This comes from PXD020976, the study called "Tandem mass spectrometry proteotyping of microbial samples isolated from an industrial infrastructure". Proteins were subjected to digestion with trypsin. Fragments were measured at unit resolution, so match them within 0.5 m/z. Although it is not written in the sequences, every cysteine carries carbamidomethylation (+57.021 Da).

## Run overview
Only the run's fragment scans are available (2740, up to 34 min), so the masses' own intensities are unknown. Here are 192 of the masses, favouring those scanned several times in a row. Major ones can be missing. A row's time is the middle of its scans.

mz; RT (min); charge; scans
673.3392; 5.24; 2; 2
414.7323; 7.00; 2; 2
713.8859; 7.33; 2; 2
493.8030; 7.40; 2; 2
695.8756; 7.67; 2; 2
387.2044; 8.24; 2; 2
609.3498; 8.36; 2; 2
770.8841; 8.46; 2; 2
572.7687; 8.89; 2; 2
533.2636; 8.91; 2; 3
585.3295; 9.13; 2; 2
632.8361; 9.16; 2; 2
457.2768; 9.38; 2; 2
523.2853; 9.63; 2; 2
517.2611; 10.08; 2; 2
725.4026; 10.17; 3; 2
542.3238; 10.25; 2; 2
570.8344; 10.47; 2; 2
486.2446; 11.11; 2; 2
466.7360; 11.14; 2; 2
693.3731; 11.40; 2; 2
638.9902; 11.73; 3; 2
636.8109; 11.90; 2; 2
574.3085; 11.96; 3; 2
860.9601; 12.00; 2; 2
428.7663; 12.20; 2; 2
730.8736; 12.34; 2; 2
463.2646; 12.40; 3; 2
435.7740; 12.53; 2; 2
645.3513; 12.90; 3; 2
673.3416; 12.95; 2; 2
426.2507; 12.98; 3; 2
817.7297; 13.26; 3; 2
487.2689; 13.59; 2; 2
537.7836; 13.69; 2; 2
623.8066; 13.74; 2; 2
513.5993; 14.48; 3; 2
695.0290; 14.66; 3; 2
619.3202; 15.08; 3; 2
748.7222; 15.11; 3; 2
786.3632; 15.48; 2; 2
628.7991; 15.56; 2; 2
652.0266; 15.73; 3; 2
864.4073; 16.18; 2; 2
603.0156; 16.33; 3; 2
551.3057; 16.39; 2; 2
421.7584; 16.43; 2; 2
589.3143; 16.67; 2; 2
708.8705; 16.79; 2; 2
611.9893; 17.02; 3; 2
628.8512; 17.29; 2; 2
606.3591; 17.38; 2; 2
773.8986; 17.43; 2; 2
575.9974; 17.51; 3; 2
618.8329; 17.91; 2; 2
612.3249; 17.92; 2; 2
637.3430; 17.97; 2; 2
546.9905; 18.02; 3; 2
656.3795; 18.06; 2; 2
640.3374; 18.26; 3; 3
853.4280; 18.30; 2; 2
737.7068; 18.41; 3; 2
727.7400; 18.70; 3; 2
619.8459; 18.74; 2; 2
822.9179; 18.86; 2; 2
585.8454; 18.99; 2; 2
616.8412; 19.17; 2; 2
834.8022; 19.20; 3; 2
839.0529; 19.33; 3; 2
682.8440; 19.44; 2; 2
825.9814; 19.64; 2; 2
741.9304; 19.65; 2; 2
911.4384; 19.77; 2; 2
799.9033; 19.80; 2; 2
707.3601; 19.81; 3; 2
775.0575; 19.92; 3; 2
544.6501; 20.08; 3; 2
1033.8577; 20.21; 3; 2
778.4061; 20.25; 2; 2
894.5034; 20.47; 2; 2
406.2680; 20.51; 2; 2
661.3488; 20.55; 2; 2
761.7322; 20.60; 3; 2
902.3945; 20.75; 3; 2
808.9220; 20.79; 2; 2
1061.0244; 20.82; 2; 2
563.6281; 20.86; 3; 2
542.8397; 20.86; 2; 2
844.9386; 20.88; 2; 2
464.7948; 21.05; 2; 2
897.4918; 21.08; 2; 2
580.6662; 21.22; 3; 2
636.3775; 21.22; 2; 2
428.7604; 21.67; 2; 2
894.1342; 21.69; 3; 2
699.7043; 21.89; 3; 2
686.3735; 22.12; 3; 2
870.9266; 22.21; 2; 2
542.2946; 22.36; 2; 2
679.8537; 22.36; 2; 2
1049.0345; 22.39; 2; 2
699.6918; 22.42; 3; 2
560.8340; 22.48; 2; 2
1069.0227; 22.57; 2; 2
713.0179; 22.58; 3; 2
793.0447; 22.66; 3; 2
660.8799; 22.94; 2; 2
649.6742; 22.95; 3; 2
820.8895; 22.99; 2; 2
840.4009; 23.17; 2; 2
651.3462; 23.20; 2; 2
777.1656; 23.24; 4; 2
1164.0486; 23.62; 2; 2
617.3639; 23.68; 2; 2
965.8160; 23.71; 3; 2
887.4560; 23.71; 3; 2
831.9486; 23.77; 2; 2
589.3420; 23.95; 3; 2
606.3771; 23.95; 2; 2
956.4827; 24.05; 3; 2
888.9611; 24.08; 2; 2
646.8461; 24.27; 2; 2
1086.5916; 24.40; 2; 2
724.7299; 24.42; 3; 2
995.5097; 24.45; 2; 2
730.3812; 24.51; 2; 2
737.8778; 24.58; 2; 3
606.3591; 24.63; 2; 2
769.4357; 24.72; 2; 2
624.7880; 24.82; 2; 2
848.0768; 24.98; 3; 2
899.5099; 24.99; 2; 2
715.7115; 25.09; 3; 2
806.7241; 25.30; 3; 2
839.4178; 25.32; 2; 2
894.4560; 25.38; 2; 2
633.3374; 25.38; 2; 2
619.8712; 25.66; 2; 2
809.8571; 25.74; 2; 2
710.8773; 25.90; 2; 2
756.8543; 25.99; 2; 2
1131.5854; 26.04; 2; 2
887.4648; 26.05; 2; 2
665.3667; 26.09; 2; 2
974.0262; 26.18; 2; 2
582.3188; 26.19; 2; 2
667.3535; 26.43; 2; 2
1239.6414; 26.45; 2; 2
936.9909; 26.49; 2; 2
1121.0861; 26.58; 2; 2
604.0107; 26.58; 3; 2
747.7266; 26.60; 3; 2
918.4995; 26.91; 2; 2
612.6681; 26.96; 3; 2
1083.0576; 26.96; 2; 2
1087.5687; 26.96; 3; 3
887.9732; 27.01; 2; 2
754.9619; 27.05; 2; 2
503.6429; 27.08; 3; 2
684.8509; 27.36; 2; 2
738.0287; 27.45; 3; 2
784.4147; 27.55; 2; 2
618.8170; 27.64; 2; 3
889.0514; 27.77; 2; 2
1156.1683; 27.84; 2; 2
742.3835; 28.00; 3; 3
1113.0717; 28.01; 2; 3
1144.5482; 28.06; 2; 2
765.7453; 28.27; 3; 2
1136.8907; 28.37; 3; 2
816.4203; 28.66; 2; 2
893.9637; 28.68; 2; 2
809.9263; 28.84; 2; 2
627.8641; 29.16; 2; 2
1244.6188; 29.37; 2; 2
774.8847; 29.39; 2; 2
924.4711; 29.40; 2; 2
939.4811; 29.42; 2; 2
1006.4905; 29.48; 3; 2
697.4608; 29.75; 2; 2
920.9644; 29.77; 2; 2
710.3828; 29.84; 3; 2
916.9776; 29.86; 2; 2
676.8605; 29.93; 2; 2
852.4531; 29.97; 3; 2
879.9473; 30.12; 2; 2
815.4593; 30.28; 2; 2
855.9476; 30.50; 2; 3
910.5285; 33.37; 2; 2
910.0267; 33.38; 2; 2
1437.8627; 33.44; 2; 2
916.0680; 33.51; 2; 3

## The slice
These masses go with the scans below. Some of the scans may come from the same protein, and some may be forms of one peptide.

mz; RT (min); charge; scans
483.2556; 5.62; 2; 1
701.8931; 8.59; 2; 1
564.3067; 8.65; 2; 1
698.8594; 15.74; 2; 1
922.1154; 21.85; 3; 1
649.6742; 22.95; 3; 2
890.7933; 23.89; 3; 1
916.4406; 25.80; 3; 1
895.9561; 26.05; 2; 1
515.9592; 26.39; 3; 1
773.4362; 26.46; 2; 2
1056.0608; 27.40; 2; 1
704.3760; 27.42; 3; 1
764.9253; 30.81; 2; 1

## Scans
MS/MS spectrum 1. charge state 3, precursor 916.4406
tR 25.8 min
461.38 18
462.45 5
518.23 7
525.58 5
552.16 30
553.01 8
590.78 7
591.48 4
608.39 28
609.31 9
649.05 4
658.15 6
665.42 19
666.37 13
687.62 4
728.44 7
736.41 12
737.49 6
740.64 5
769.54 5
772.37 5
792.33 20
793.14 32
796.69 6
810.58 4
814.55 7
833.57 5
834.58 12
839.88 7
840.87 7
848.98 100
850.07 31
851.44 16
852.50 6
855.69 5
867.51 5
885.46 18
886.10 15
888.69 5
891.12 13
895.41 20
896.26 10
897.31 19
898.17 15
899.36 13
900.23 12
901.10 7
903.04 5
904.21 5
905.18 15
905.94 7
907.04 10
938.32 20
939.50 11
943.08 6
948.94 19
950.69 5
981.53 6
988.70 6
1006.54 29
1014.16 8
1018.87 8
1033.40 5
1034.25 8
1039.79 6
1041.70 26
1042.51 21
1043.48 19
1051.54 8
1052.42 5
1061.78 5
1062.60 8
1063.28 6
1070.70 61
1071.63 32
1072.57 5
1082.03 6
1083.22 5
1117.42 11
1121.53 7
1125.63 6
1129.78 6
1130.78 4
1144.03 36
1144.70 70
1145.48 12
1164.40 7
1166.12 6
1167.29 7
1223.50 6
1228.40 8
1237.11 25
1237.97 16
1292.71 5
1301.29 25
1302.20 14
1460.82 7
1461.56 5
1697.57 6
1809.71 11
Best hit: (pyro)-QSVEETDPKETNIELISDAGFWQK
Estimated probability: 0.99
Alternative assignments: nothing close
Assigned peaks:
- b15(2+), 848.98
- b20(2+), 1070.70
- b21(2+), 1144.03
- b18(2+), 1006.54
- y4, 608.39
- b22(2+), 1237.11
- b23(2+), 1301.29
- b14(2+), 792.33
- y5, 665.42
- b17(2+), 948.94
- y3, 461.38
- y7, 851.44
- y6, 736.41
- y4+i, 609.31
- y9, 1051.54
- y7+i, 852.50
- y17(2+), 988.70
- y6+i, 737.49
- b7, 772.37
- y9+i, 1052.42
- y3+i, 462.45

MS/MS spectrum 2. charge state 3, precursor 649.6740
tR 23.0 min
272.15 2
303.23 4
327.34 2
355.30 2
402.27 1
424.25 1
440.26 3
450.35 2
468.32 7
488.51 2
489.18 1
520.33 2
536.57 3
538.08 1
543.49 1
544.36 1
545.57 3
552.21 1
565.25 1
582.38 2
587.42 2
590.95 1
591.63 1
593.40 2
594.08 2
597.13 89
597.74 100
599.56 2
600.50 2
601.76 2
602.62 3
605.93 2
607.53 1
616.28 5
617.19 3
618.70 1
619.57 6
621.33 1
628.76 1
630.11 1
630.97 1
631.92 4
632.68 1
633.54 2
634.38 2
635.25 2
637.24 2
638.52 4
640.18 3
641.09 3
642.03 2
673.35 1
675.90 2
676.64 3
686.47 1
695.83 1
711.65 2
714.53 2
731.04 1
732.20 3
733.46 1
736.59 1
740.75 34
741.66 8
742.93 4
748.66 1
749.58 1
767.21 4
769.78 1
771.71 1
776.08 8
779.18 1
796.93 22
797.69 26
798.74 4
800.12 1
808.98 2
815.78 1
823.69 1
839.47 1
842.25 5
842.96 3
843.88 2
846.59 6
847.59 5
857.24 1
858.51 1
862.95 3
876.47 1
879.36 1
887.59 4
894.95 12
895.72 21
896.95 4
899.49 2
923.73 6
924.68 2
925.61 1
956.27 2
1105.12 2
Best hit: TGPVIEIFDIEDSVEKR
Estimated probability: 0.99
Alternative assignments: nothing close
Assigned peaks:
- y15(3+) or b6, 597.13
- y12(2+), 740.75
- y13(2+), 796.93
- y15(2+), 894.95
- b5, 468.32
- y10(2+), 619.57
- y14(2+), 846.59
- y16(2+), 923.73
- y2, 303.23
- b4, 355.30

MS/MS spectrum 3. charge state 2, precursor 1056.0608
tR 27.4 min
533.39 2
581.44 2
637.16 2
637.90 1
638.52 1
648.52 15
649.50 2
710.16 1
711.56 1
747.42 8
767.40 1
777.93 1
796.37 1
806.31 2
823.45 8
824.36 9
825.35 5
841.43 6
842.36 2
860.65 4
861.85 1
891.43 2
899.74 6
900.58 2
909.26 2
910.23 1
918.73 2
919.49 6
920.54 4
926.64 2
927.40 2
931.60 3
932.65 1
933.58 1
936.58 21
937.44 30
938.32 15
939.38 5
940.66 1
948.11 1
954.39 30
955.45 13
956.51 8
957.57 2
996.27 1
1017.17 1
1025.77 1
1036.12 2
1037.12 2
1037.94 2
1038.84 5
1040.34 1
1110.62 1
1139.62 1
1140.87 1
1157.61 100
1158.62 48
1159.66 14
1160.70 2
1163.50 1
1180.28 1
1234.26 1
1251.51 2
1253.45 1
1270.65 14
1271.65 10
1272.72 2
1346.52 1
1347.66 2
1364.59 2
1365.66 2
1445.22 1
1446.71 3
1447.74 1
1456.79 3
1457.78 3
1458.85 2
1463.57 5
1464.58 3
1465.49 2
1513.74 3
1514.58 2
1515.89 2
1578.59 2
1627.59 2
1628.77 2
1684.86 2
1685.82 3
Best hit: SIILGNGWIPEALVDEQTR
Estimated probability: 0.99
Alternative assignments: nothing close
Assigned peaks:
- y10, 1157.61
- y10+i, 1158.62
- b9, 954.39
- b9-17, 937.44
- b9-18, 936.58
- y5, 648.52
- b9-17+i, 938.32
- y11, 1270.65
- b9+i, 955.45
- y11+i, 1271.65
- b8-17, 824.36
- y6, 747.42
- b8-18, 823.45
- y16(2+), 899.74
- b8, 841.43
- b8-17+i, 825.35
- y7, 860.65
- y8, 931.60
- b14-17, 1446.71
- y12, 1456.79
- y13, 1513.74
- y12+i, 1457.78
- y4, 533.39
- b13, 1364.59
- y5+i, 649.50
- b12, 1251.51
- b13+i, 1365.66
- b8+i, 842.36
- y13+i, 1514.58
- y8+i, 932.65
- y7+i, 861.85
- b14-17+i, 1447.74

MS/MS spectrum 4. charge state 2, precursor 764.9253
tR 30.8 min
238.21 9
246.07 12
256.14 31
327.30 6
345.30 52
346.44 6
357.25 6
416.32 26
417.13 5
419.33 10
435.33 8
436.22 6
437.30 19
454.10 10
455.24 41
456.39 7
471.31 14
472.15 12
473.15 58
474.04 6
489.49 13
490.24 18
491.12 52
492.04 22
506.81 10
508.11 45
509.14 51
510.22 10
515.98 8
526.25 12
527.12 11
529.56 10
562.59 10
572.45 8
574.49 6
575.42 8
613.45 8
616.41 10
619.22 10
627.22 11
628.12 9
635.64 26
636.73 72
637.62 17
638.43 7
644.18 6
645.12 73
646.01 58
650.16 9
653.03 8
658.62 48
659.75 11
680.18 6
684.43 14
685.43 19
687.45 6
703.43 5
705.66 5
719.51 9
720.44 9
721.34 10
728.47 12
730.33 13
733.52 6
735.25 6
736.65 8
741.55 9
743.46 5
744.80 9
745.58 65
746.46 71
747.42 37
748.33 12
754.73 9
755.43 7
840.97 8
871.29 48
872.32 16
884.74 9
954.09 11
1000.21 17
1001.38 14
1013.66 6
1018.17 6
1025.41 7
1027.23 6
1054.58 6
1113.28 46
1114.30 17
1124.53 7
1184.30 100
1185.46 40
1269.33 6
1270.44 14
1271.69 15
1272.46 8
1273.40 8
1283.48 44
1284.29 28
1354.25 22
Best hit: (pyro)-QIYQEIIELAVAR
Estimated probability: 0.95
Alternative assignments: nothing close
Assigned peaks:
- b10, 1184.30
- b5, 645.12
- y3, 345.30
- b7, 871.29
- b9, 1113.28
- b11, 1283.48
- b10+i, 1185.46
- b11+i, 1284.29
- y4, 416.32
- b9+i, 1114.30
- b8, 1000.21
- b7+i, 872.32
- y2, 246.07
- b5-18, 627.22
- b4, 515.98
- y10-17, 1124.53
- y4+i, 417.13

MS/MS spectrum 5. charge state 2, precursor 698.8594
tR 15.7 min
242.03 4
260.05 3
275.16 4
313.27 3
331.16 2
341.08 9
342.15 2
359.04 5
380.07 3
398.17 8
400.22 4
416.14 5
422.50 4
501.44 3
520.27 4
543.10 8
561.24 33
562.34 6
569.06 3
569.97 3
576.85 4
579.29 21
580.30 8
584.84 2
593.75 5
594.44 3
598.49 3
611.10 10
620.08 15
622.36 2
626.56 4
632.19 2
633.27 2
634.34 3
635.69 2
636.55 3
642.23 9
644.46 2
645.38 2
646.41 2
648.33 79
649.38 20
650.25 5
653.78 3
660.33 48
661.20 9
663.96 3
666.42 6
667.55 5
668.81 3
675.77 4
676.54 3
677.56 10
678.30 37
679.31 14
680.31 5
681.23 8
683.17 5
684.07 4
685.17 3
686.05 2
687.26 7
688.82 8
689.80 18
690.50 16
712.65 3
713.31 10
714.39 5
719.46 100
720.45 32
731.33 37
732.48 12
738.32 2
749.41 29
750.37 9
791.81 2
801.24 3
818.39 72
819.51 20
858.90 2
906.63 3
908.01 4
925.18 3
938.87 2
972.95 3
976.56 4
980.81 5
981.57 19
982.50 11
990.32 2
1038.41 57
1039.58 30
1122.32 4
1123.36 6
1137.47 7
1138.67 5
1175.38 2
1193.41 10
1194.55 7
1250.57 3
Best hit: SATVGYVAPEFAGK
Estimated probability: 0.99
Alternative assignments: nothing close
Assigned peaks:
- y7, 719.46
- y6, 648.33
- y8, 818.39
- y10, 1038.41
- b7-18, 660.33
- b7, 678.30
- b8-18, 731.33
- b6-18, 561.24
- y7+i, 720.45
- y10+i, 1039.58
- b8, 749.41
- b6, 579.29
- y6+i, 649.38
- y8+i, 819.51
- y9, 981.57
- p-18(2+), 689.80
- y12(2+), 620.08
- b7+i, 679.31
- b8-18+i, 732.48
- y9+i, 982.50
- b7-18+i, 661.20
- b8+i, 750.37
- b4-18, 341.08
- b6+i, 580.30
- b5-18, 398.17
- b6-18+i, 562.34
- b5, 416.14
- b3-18, 242.03
- y3, 275.16
- b13, 1250.57
- b3, 260.05
- a4, 331.16

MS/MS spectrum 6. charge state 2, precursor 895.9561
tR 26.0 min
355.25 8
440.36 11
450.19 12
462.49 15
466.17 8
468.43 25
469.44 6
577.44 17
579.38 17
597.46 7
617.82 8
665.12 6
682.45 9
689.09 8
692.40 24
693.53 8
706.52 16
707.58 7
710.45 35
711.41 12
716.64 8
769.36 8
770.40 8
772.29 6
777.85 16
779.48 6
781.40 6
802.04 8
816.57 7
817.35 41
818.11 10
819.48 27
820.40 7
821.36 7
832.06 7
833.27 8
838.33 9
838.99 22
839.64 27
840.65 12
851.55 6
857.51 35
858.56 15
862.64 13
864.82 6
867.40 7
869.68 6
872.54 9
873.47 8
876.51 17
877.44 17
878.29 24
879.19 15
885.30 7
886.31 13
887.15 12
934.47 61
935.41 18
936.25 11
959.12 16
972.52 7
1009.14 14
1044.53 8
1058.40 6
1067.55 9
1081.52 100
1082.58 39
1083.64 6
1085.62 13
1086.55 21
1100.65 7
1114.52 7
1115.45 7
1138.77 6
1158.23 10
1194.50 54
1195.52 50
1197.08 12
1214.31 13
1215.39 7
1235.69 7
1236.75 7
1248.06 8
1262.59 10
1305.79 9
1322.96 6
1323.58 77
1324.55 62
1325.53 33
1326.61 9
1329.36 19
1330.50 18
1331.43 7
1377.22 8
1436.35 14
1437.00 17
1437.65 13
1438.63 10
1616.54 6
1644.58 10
Compared with scan 2, this peptide measures about 156.10 Da lighter. Recurring here: that scan's b4 and b5. Moved by the same mass, divided by the ion's charge: scan 2's y15(2+) to 817.35 (y14(2+) here).
Best hit: TGPVIEIFDIEDSVEK
Estimated probability: 0.99
Alternative assignments: nothing close
Assigned peaks:
- y9, 1081.52
- y11, 1323.58
- y11+i, 1324.55
- y8, 934.47
- y10, 1194.50
- y10+i, 1195.52
- y14(2+), 817.35
- y9+i, 1082.58
- b7, 710.45
- b8, 857.51
- b8-18, 839.64
- y7, 819.48
- b5, 468.43
- b7-18, 692.40
- y8+i, 935.41
- y5, 577.44
- b6-18, 579.38
- y6, 706.52
- y4, 462.49
- b8+i, 858.56
- b10, 1085.62
- b5-18, 450.19
- b8-18+i, 840.65
- b7+i, 711.41
- a5, 440.36
- b10-18, 1067.55
- a7, 682.45
- b7-18+i, 693.53
- b4, 355.25
- b6, 597.46
- y6+i, 707.58
- b9, 972.52
- y7+i, 820.40
- b5+i, 469.44

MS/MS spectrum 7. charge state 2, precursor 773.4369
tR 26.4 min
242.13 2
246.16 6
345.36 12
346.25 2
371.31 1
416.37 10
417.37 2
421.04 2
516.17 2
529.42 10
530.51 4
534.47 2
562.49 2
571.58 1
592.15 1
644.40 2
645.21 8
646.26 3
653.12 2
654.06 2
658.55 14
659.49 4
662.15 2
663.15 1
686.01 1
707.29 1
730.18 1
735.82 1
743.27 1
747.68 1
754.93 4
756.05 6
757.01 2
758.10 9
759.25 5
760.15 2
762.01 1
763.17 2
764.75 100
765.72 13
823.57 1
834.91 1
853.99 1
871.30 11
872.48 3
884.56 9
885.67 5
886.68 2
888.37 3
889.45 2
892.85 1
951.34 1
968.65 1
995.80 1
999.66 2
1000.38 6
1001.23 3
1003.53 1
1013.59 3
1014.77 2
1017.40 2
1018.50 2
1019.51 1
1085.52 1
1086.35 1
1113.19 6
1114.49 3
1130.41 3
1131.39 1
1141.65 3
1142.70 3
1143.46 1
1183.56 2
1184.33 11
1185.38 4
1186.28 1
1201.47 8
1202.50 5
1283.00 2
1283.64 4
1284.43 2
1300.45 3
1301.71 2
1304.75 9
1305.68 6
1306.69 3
Against scan 4, this peptide measures about 17.02 Da heavier. The peaks in common include that scan's y2, y3 and y4. Shifted by that mass: that scan's b7 to 888.37.
Best hit: QIYQEIIELAVAR
Estimated probability: 0.99
Alternative assignments: nothing close
Assigned peaks:
- p-18(2+), 764.75
- y6, 658.55
- y3, 345.36
- y4, 416.37
- y5, 529.42
- y11, 1304.75
- y8, 884.56
- b5-17, 645.21
- y11+i, 1305.68
- y2, 246.16
- y8+i, 885.67
- y6+i, 659.49
- y5+i, 530.51
- b11-17, 1283.64
- y9, 1013.59
- y10, 1141.65
- b7, 888.37
- b5-17+i, 646.26
- y9+i, 1014.77
- y11(2+), 653.12
- b8-18, 999.66
- y4+i, 417.37

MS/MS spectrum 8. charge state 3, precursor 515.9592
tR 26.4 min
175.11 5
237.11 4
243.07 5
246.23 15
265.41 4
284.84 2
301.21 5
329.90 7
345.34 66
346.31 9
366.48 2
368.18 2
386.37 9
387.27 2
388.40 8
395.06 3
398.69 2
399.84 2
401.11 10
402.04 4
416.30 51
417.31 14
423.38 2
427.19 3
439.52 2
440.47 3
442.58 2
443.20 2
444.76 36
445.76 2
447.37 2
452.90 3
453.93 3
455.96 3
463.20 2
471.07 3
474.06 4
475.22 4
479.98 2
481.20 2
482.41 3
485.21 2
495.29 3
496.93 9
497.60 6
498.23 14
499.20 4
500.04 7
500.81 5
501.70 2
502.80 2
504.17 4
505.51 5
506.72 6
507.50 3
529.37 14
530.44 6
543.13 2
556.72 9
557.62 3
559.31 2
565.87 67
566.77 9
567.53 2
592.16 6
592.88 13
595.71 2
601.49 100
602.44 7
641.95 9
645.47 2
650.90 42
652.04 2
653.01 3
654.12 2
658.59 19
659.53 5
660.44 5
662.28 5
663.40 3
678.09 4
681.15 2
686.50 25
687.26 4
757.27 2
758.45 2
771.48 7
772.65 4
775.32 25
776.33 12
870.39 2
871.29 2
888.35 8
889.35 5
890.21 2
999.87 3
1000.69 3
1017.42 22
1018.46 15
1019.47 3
The same neutral mass as scan 7, in a different charge state and at about the same time. Recurring here: that scan's y2, y3, y4, y5, y6 and y11(2+).
Best hit: QIYQEIIELAVAR
Estimated probability: 0.99
Alternative assignments: nothing close
Assigned peaks:
- b10(2+), 601.49
- b9(2+), 565.87
- y3, 345.34
- y4, 416.30
- b11(2+), 650.90
- b7(2+), 444.76
- b6, 775.32
- b12(2+), 686.50
- b8, 1017.42
- y6, 658.59
- y2, 246.23
- b8+i, 1018.46
- y5, 529.37
- y4+i, 417.31
- y9-18(2+), 498.23
- b6+i, 776.33
- y7(2+), 386.37
- b11-18(2+), 641.95
- y6(2+), 329.90
- y7, 771.48
- y5+i, 530.44
- b5, 662.28
- y1, 175.11
- y6+i, 659.53
- y7+i, 772.65
- b5+i, 663.40
- y11(2+), 653.01

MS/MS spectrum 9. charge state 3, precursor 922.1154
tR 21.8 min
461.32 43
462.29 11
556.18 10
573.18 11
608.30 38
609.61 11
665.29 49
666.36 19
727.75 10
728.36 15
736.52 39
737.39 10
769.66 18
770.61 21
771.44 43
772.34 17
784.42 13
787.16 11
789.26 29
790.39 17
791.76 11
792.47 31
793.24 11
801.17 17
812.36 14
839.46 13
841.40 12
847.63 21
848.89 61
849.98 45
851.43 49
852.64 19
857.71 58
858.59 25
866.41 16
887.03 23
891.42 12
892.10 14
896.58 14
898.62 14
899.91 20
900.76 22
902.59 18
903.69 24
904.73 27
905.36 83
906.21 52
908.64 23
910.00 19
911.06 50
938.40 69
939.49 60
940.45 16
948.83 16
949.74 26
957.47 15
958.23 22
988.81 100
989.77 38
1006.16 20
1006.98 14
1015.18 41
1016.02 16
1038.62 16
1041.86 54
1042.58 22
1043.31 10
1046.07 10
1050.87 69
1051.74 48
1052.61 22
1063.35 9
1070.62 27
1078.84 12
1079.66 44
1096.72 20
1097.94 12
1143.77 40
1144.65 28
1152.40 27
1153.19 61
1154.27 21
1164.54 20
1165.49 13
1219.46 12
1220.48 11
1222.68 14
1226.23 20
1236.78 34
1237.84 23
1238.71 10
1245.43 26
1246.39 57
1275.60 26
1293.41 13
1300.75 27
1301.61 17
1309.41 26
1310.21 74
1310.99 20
Compared with scan 1, the neutral mass is about 17.02 Da heavier. Shared peaks include scan 1's y3, y4, y5, y7 and y17(2+). Shifted by that mass, divided by the ion's charge: scan 1's b7 to 789.26, b14(2+) to 801.17, b15(2+) to 857.71, b17(2+) to 957.47, b18(2+) to 1015.18.
Best hit: QSVEETDPKETNIELISDAGFWQK
Estimated probability: 0.99
Alternative assignments: nothing close
Assigned peaks:
- y17(2+), 988.81
- y8, 938.40
- b19(2+), 1050.87
- b15(2+), 857.71
- y5, 665.29
- y7, 851.43
- y3, 461.32
- b18(2+), 1015.18
- b21-18(2+) or b10, 1143.77
- y6 or b13(2+), 736.52
- y4, 608.30
- b7, 789.26
- y19(2+), 1096.72
- y10, 1164.54
- y5+i, 666.36
- b14(2+), 801.17
- b7+i, 790.39
- b17(2+), 957.47
- y10+i, 1165.49
- b5, 573.18
- y3+i, 462.29
- y18(2+), 1046.07

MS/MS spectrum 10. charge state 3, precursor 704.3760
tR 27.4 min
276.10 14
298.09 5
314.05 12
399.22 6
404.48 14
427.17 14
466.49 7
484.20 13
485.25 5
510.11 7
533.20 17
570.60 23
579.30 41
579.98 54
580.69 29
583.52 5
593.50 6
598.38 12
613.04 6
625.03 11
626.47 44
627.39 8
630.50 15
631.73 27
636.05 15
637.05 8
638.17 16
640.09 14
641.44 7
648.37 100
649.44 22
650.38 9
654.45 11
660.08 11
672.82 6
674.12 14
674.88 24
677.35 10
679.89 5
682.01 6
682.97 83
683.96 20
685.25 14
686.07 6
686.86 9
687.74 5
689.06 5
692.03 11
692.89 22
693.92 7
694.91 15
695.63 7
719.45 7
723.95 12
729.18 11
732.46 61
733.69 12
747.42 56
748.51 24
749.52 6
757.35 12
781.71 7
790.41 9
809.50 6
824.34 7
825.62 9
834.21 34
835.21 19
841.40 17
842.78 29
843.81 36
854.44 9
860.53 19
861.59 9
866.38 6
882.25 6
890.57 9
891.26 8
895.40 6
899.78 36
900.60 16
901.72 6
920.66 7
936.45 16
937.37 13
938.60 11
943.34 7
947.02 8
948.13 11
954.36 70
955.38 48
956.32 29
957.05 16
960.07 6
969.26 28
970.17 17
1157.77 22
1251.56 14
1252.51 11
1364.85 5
The same neutral mass as scan 3, in a different charge state and at about the same time. Shared peaks include scan 3's b13, y4, y5, y6, y7, y10 and y16(2+).
Best hit: SIILGNGWIPEALVDEQTR
Estimated probability: 0.99
Alternative assignments: nothing close
Assigned peaks:
- y5, 648.37
- b13(2+), 682.97
- b14(2+), 732.46
- y6, 747.42
- b12(2+), 626.47
- y10(2+), 579.30
- y16(2+), 899.78
- y15-18(2+), 834.21
- b18(2+), 969.26
- y6+i, 748.51
- y5+i, 649.44
- y10, 1157.77
- y7, 860.53
- y4, 533.20
- y11(2+), 636.05
- y2, 276.10
- b13-18(2+), 674.12
- y13(2+), 757.35
- b6, 598.38
- y12(2+), 729.18
- b16(2+), 854.44
- y7+i, 861.59
- b18-18(2+), 960.07
- b13, 1364.85

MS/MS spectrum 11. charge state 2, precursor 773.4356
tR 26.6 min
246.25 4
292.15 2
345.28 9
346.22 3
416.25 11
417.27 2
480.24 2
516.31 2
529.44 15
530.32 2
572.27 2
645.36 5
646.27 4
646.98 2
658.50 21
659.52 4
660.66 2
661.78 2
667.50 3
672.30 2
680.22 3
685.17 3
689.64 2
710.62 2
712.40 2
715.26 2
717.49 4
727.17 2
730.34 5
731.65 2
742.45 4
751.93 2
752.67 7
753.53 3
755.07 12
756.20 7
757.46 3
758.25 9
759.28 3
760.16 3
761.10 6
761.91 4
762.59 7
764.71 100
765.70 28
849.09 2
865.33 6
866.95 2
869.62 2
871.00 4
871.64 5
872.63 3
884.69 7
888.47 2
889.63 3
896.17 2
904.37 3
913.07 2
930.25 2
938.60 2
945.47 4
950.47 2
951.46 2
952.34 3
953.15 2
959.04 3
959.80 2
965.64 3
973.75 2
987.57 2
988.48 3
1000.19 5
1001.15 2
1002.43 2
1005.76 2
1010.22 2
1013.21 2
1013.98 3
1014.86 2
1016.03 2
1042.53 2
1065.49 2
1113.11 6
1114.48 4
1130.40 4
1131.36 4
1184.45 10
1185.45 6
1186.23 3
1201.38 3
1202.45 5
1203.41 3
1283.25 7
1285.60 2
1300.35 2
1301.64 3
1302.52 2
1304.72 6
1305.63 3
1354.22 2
Same neutral mass as scan 8, at another charge and at about the same time. The peaks in common include that scan's y2, y3, y4, y5 and y6.
Best hit: QIYQEIIELAVAR
Estimated probability: 0.99
Alternative assignments: nothing close
Assigned peaks:
- p-18(2+), 764.71
- y6, 658.50
- y5, 529.44
- y4, 416.25
- b10-17, 1184.45
- y3, 345.28
- b6-17, 758.25
- y8, 884.69
- y11, 1304.72
- b10-17+i, 1185.45
- b7-17, 871.64
- b5-17, 645.36
- y6+i, 659.52
- y2, 246.25
- b6-18, 757.46
- b7-17+i, 872.63
- y11+i, 1305.63
- b6-17+i, 759.28
- b4-17, 516.31
- y4+i, 417.27
- y5+i, 530.32

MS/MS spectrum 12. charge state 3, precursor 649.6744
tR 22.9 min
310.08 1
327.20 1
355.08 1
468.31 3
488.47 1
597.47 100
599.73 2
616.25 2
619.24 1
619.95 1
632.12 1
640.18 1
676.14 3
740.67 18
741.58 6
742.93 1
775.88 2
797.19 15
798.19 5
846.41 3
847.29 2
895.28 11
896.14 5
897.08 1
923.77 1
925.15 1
Same precursor as scan 2 and at about the same time. Recurring here: scan 2's b5, y12(2+), y13(2+), y14(2+) and y15(2+).
Best hit: TGPVIEIFDIEDSVEKR
Estimated probability: 0.99
Alternative assignments: nothing close
Assigned peaks:
- b6, 597.47
- y12(2+), 740.67
- y13(2+), 797.19
- y15(2+), 895.28
- y11(2+), 676.14
- y14(2+), 846.41
- b5, 468.31
- y16(3+), 616.25

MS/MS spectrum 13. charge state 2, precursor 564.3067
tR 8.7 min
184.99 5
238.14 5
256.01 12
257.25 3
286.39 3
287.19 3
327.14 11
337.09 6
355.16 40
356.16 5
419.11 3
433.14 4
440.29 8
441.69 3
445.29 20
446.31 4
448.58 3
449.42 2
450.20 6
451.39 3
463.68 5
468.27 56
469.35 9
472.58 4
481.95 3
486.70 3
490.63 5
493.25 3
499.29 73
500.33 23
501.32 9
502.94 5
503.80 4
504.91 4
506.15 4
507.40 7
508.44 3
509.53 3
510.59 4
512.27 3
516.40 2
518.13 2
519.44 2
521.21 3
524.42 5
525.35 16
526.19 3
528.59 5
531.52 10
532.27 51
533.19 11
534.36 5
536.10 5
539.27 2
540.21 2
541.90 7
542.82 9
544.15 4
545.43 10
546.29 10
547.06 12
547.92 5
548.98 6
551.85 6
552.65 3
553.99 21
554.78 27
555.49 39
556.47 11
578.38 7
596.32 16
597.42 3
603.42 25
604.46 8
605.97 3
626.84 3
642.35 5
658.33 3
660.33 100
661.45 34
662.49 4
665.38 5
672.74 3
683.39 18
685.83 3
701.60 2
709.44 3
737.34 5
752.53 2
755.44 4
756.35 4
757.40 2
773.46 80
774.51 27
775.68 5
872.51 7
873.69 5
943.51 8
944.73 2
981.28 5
Best hit: SPAVIGASPNSK
Estimated probability: 0.99
Alternative assignments: nothing close
Assigned peaks:
- y7, 660.33
- y8, 773.46
- b5, 468.27
- y5, 532.27
- b4, 355.16
- p-18(2+), 555.49
- y7+i, 661.45
- y8+i, 774.51
- y6, 603.42
- y4, 445.29
- b8, 683.39
- b6, 525.35
- b7, 596.32
- b3, 256.01
- y5+i, 533.19
- a4, 327.14
- b5+i, 469.35
- y6+i, 604.46
- a5, 440.29
- y10, 943.51
- b7-18, 578.38
- y9, 872.51
- b5-18, 450.20
- b4-18, 337.09
- b4+i, 356.16
- b3-18, 238.14
- b8-18, 665.38
- y7-18, 642.35
- y8-18, 755.44
- y4+i, 446.31
- b6+i, 526.19
- b7+i, 597.42

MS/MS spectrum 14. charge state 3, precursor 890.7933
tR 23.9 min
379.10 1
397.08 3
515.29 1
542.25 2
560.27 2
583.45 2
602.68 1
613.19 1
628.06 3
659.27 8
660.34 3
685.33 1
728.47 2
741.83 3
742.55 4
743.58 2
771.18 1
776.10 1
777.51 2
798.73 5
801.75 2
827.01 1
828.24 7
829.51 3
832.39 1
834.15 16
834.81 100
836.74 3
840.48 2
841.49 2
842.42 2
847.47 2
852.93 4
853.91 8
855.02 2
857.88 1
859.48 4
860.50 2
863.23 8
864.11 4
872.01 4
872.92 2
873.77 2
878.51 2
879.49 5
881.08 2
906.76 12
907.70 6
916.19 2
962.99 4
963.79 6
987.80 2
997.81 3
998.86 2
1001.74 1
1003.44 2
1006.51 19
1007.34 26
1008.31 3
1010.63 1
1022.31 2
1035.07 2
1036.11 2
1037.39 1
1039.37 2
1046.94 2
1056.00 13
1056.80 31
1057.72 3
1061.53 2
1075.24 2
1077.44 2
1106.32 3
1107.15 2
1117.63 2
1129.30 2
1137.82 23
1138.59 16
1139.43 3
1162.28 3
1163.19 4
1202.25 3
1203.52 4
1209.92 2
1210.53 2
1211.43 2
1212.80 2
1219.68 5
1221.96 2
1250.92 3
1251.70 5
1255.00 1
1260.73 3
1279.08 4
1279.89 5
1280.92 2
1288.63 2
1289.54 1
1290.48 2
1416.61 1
Best hit: LGPEYVSLSEIIDHNDSAQAALLSK
Estimated probability: 0.99
Alternative assignments: nothing close
Assigned peaks:
- b15(2+), 834.81
- y21(2+), 1137.82
- y19(2+), 1006.51
- y20(2+), 1056.00
- y17(2+), 906.76
- y16-18(2+), 853.91
- y16(2+), 863.23
- b6, 659.27
- b8, 859.48
- y24(2+), 1279.08
- y18(2+), 962.99
- y23(2+), 1250.92
- y12(2+), 628.06
- y22(2+), 1202.25
- y14(2+), 741.83
- b6+i, 660.34
- b4, 397.08
- b5, 560.27
- b8+i, 860.50

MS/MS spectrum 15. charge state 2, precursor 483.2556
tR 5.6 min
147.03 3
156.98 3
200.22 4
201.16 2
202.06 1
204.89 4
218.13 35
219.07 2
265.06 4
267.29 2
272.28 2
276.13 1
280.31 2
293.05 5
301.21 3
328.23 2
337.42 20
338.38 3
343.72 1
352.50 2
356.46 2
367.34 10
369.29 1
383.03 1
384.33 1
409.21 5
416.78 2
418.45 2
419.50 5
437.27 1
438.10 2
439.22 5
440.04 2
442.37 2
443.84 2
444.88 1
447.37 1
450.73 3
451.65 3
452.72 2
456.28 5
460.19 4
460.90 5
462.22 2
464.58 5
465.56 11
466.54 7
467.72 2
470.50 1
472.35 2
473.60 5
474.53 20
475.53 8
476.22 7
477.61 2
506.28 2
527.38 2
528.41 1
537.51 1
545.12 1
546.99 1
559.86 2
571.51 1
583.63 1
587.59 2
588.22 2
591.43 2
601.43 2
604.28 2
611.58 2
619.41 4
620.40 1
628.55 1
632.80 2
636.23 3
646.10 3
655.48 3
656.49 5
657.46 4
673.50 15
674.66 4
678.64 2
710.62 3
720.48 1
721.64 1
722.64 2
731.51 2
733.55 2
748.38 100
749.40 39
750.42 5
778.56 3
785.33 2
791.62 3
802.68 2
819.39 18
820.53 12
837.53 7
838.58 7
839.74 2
Best hit: YEGRLEAK
Estimated probability: 0.99
Alternative assignments: nothing close
Assigned peaks:
- b6, 748.38
- b6+i, 749.40
- y2, 218.13
- p-18(2+), 474.53
- y6(2+), 337.42
- b7, 819.39
- y6, 673.50
- b7+i, 820.53
- b2, 293.05
- a2, 265.06
- y4, 460.19
- y6+i, 674.66
- b5, 619.41
- y2-18, 200.22
- y6-18, 655.48
- y1, 147.03
- b5+i, 620.40

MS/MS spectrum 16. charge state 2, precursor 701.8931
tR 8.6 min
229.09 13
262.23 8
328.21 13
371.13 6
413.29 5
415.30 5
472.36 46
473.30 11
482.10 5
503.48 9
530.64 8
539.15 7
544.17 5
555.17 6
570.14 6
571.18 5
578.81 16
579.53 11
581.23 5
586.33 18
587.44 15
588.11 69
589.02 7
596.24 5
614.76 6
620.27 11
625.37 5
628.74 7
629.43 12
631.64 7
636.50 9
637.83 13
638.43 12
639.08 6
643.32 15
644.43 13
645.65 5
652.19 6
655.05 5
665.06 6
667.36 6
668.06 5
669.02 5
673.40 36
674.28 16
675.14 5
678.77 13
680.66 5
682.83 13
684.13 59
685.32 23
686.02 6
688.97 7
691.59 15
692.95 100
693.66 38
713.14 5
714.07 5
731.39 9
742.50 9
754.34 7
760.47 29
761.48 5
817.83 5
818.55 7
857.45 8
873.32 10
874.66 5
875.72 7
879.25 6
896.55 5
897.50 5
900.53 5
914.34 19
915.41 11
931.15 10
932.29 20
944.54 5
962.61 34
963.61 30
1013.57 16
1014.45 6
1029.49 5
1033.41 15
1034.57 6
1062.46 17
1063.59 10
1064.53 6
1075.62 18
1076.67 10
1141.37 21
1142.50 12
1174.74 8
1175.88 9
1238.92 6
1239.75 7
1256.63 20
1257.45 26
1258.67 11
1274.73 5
Best hit: VEVLSDEKLKDK
Estimated probability: 0.99
Alternative assignments: nothing close
Assigned peaks:
- p-18(2+), 692.95
- y10(2+), 588.11
- y8, 962.61
- y6, 760.47
- b11, 1256.63
- y9, 1075.62
- b9, 1013.57
- b6, 643.32
- b2, 229.09
- b3, 328.21
- y9+i, 1076.67
- y4, 503.48
- y6-18, 742.50
- y10, 1174.74
- y7-18, 857.45
- y2, 262.23
- b7-18, 754.34
- b11-17, 1239.75
- b9+i, 1014.45
- a4, 413.29
- b8, 900.53
- b6-18, 625.37
- y8-18, 944.54
- y6+i, 761.48

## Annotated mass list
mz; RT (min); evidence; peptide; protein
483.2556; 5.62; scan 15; YEGRLEAK; NAD-specific glutamate dehydrogenase (A0A168I6L0)
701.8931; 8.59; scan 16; VEVLSDEKLKDK; NAD-specific glutamate dehydrogenase (A0A168I6L0)
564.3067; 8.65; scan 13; SPAVIGASPNSK; NAD-specific glutamate dehydrogenase (A0A168I6L0)
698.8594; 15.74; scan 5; SATVGYVAPEFAGK; NAD-specific glutamate dehydrogenase (A0A168I6L0)
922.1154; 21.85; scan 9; QSVEETDPKETNIELISDAGFWQK; NAD-specific glutamate dehydrogenase (A0A168I6L0)
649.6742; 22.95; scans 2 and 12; TGPVIEIFDIEDSVEKR; NAD-specific glutamate dehydrogenase (A0A168I6L0)
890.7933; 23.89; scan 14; LGPEYVSLSEIIDHNDSAQAALLSK; NAD-specific glutamate dehydrogenase (A0A168I6L0)
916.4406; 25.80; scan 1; (pyro)-QSVEETDPKETNIELISDAGFWQK; NAD-specific glutamate dehydrogenase (A0A168I6L0)
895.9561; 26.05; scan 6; TGPVIEIFDIEDSVEK; NAD-specific glutamate dehydrogenase (A0A168I6L0)
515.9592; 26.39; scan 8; QIYQEIIELAVAR; NAD-specific glutamate dehydrogenase (A0A168I6L0)
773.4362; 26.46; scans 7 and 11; QIYQEIIELAVAR; NAD-specific glutamate dehydrogenase (A0A168I6L0)
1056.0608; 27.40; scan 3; SIILGNGWIPEALVDEQTR; NAD-specific glutamate dehydrogenase (A0A168I6L0)
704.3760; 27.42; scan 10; SIILGNGWIPEALVDEQTR; NAD-specific glutamate dehydrogenase (A0A168I6L0)
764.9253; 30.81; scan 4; (pyro)-QIYQEIIELAVAR; NAD-specific glutamate dehydrogenase (A0A168I6L0)

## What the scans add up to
- Scans 1, 2, 3, 4, 5, 6, 7, 8, 9, 10, 11, 12, 13, 14, 15 and 16: 10 peptides of NAD-specific glutamate dehydrogenase (LEL_02317, A0A168I6L0, Akanthomyces lecanii). These scans cover residues 59-72, 81-99, 172-179, 196-207, 222-245, 252-281, 394-418 and 473-484 of its 1081 residues.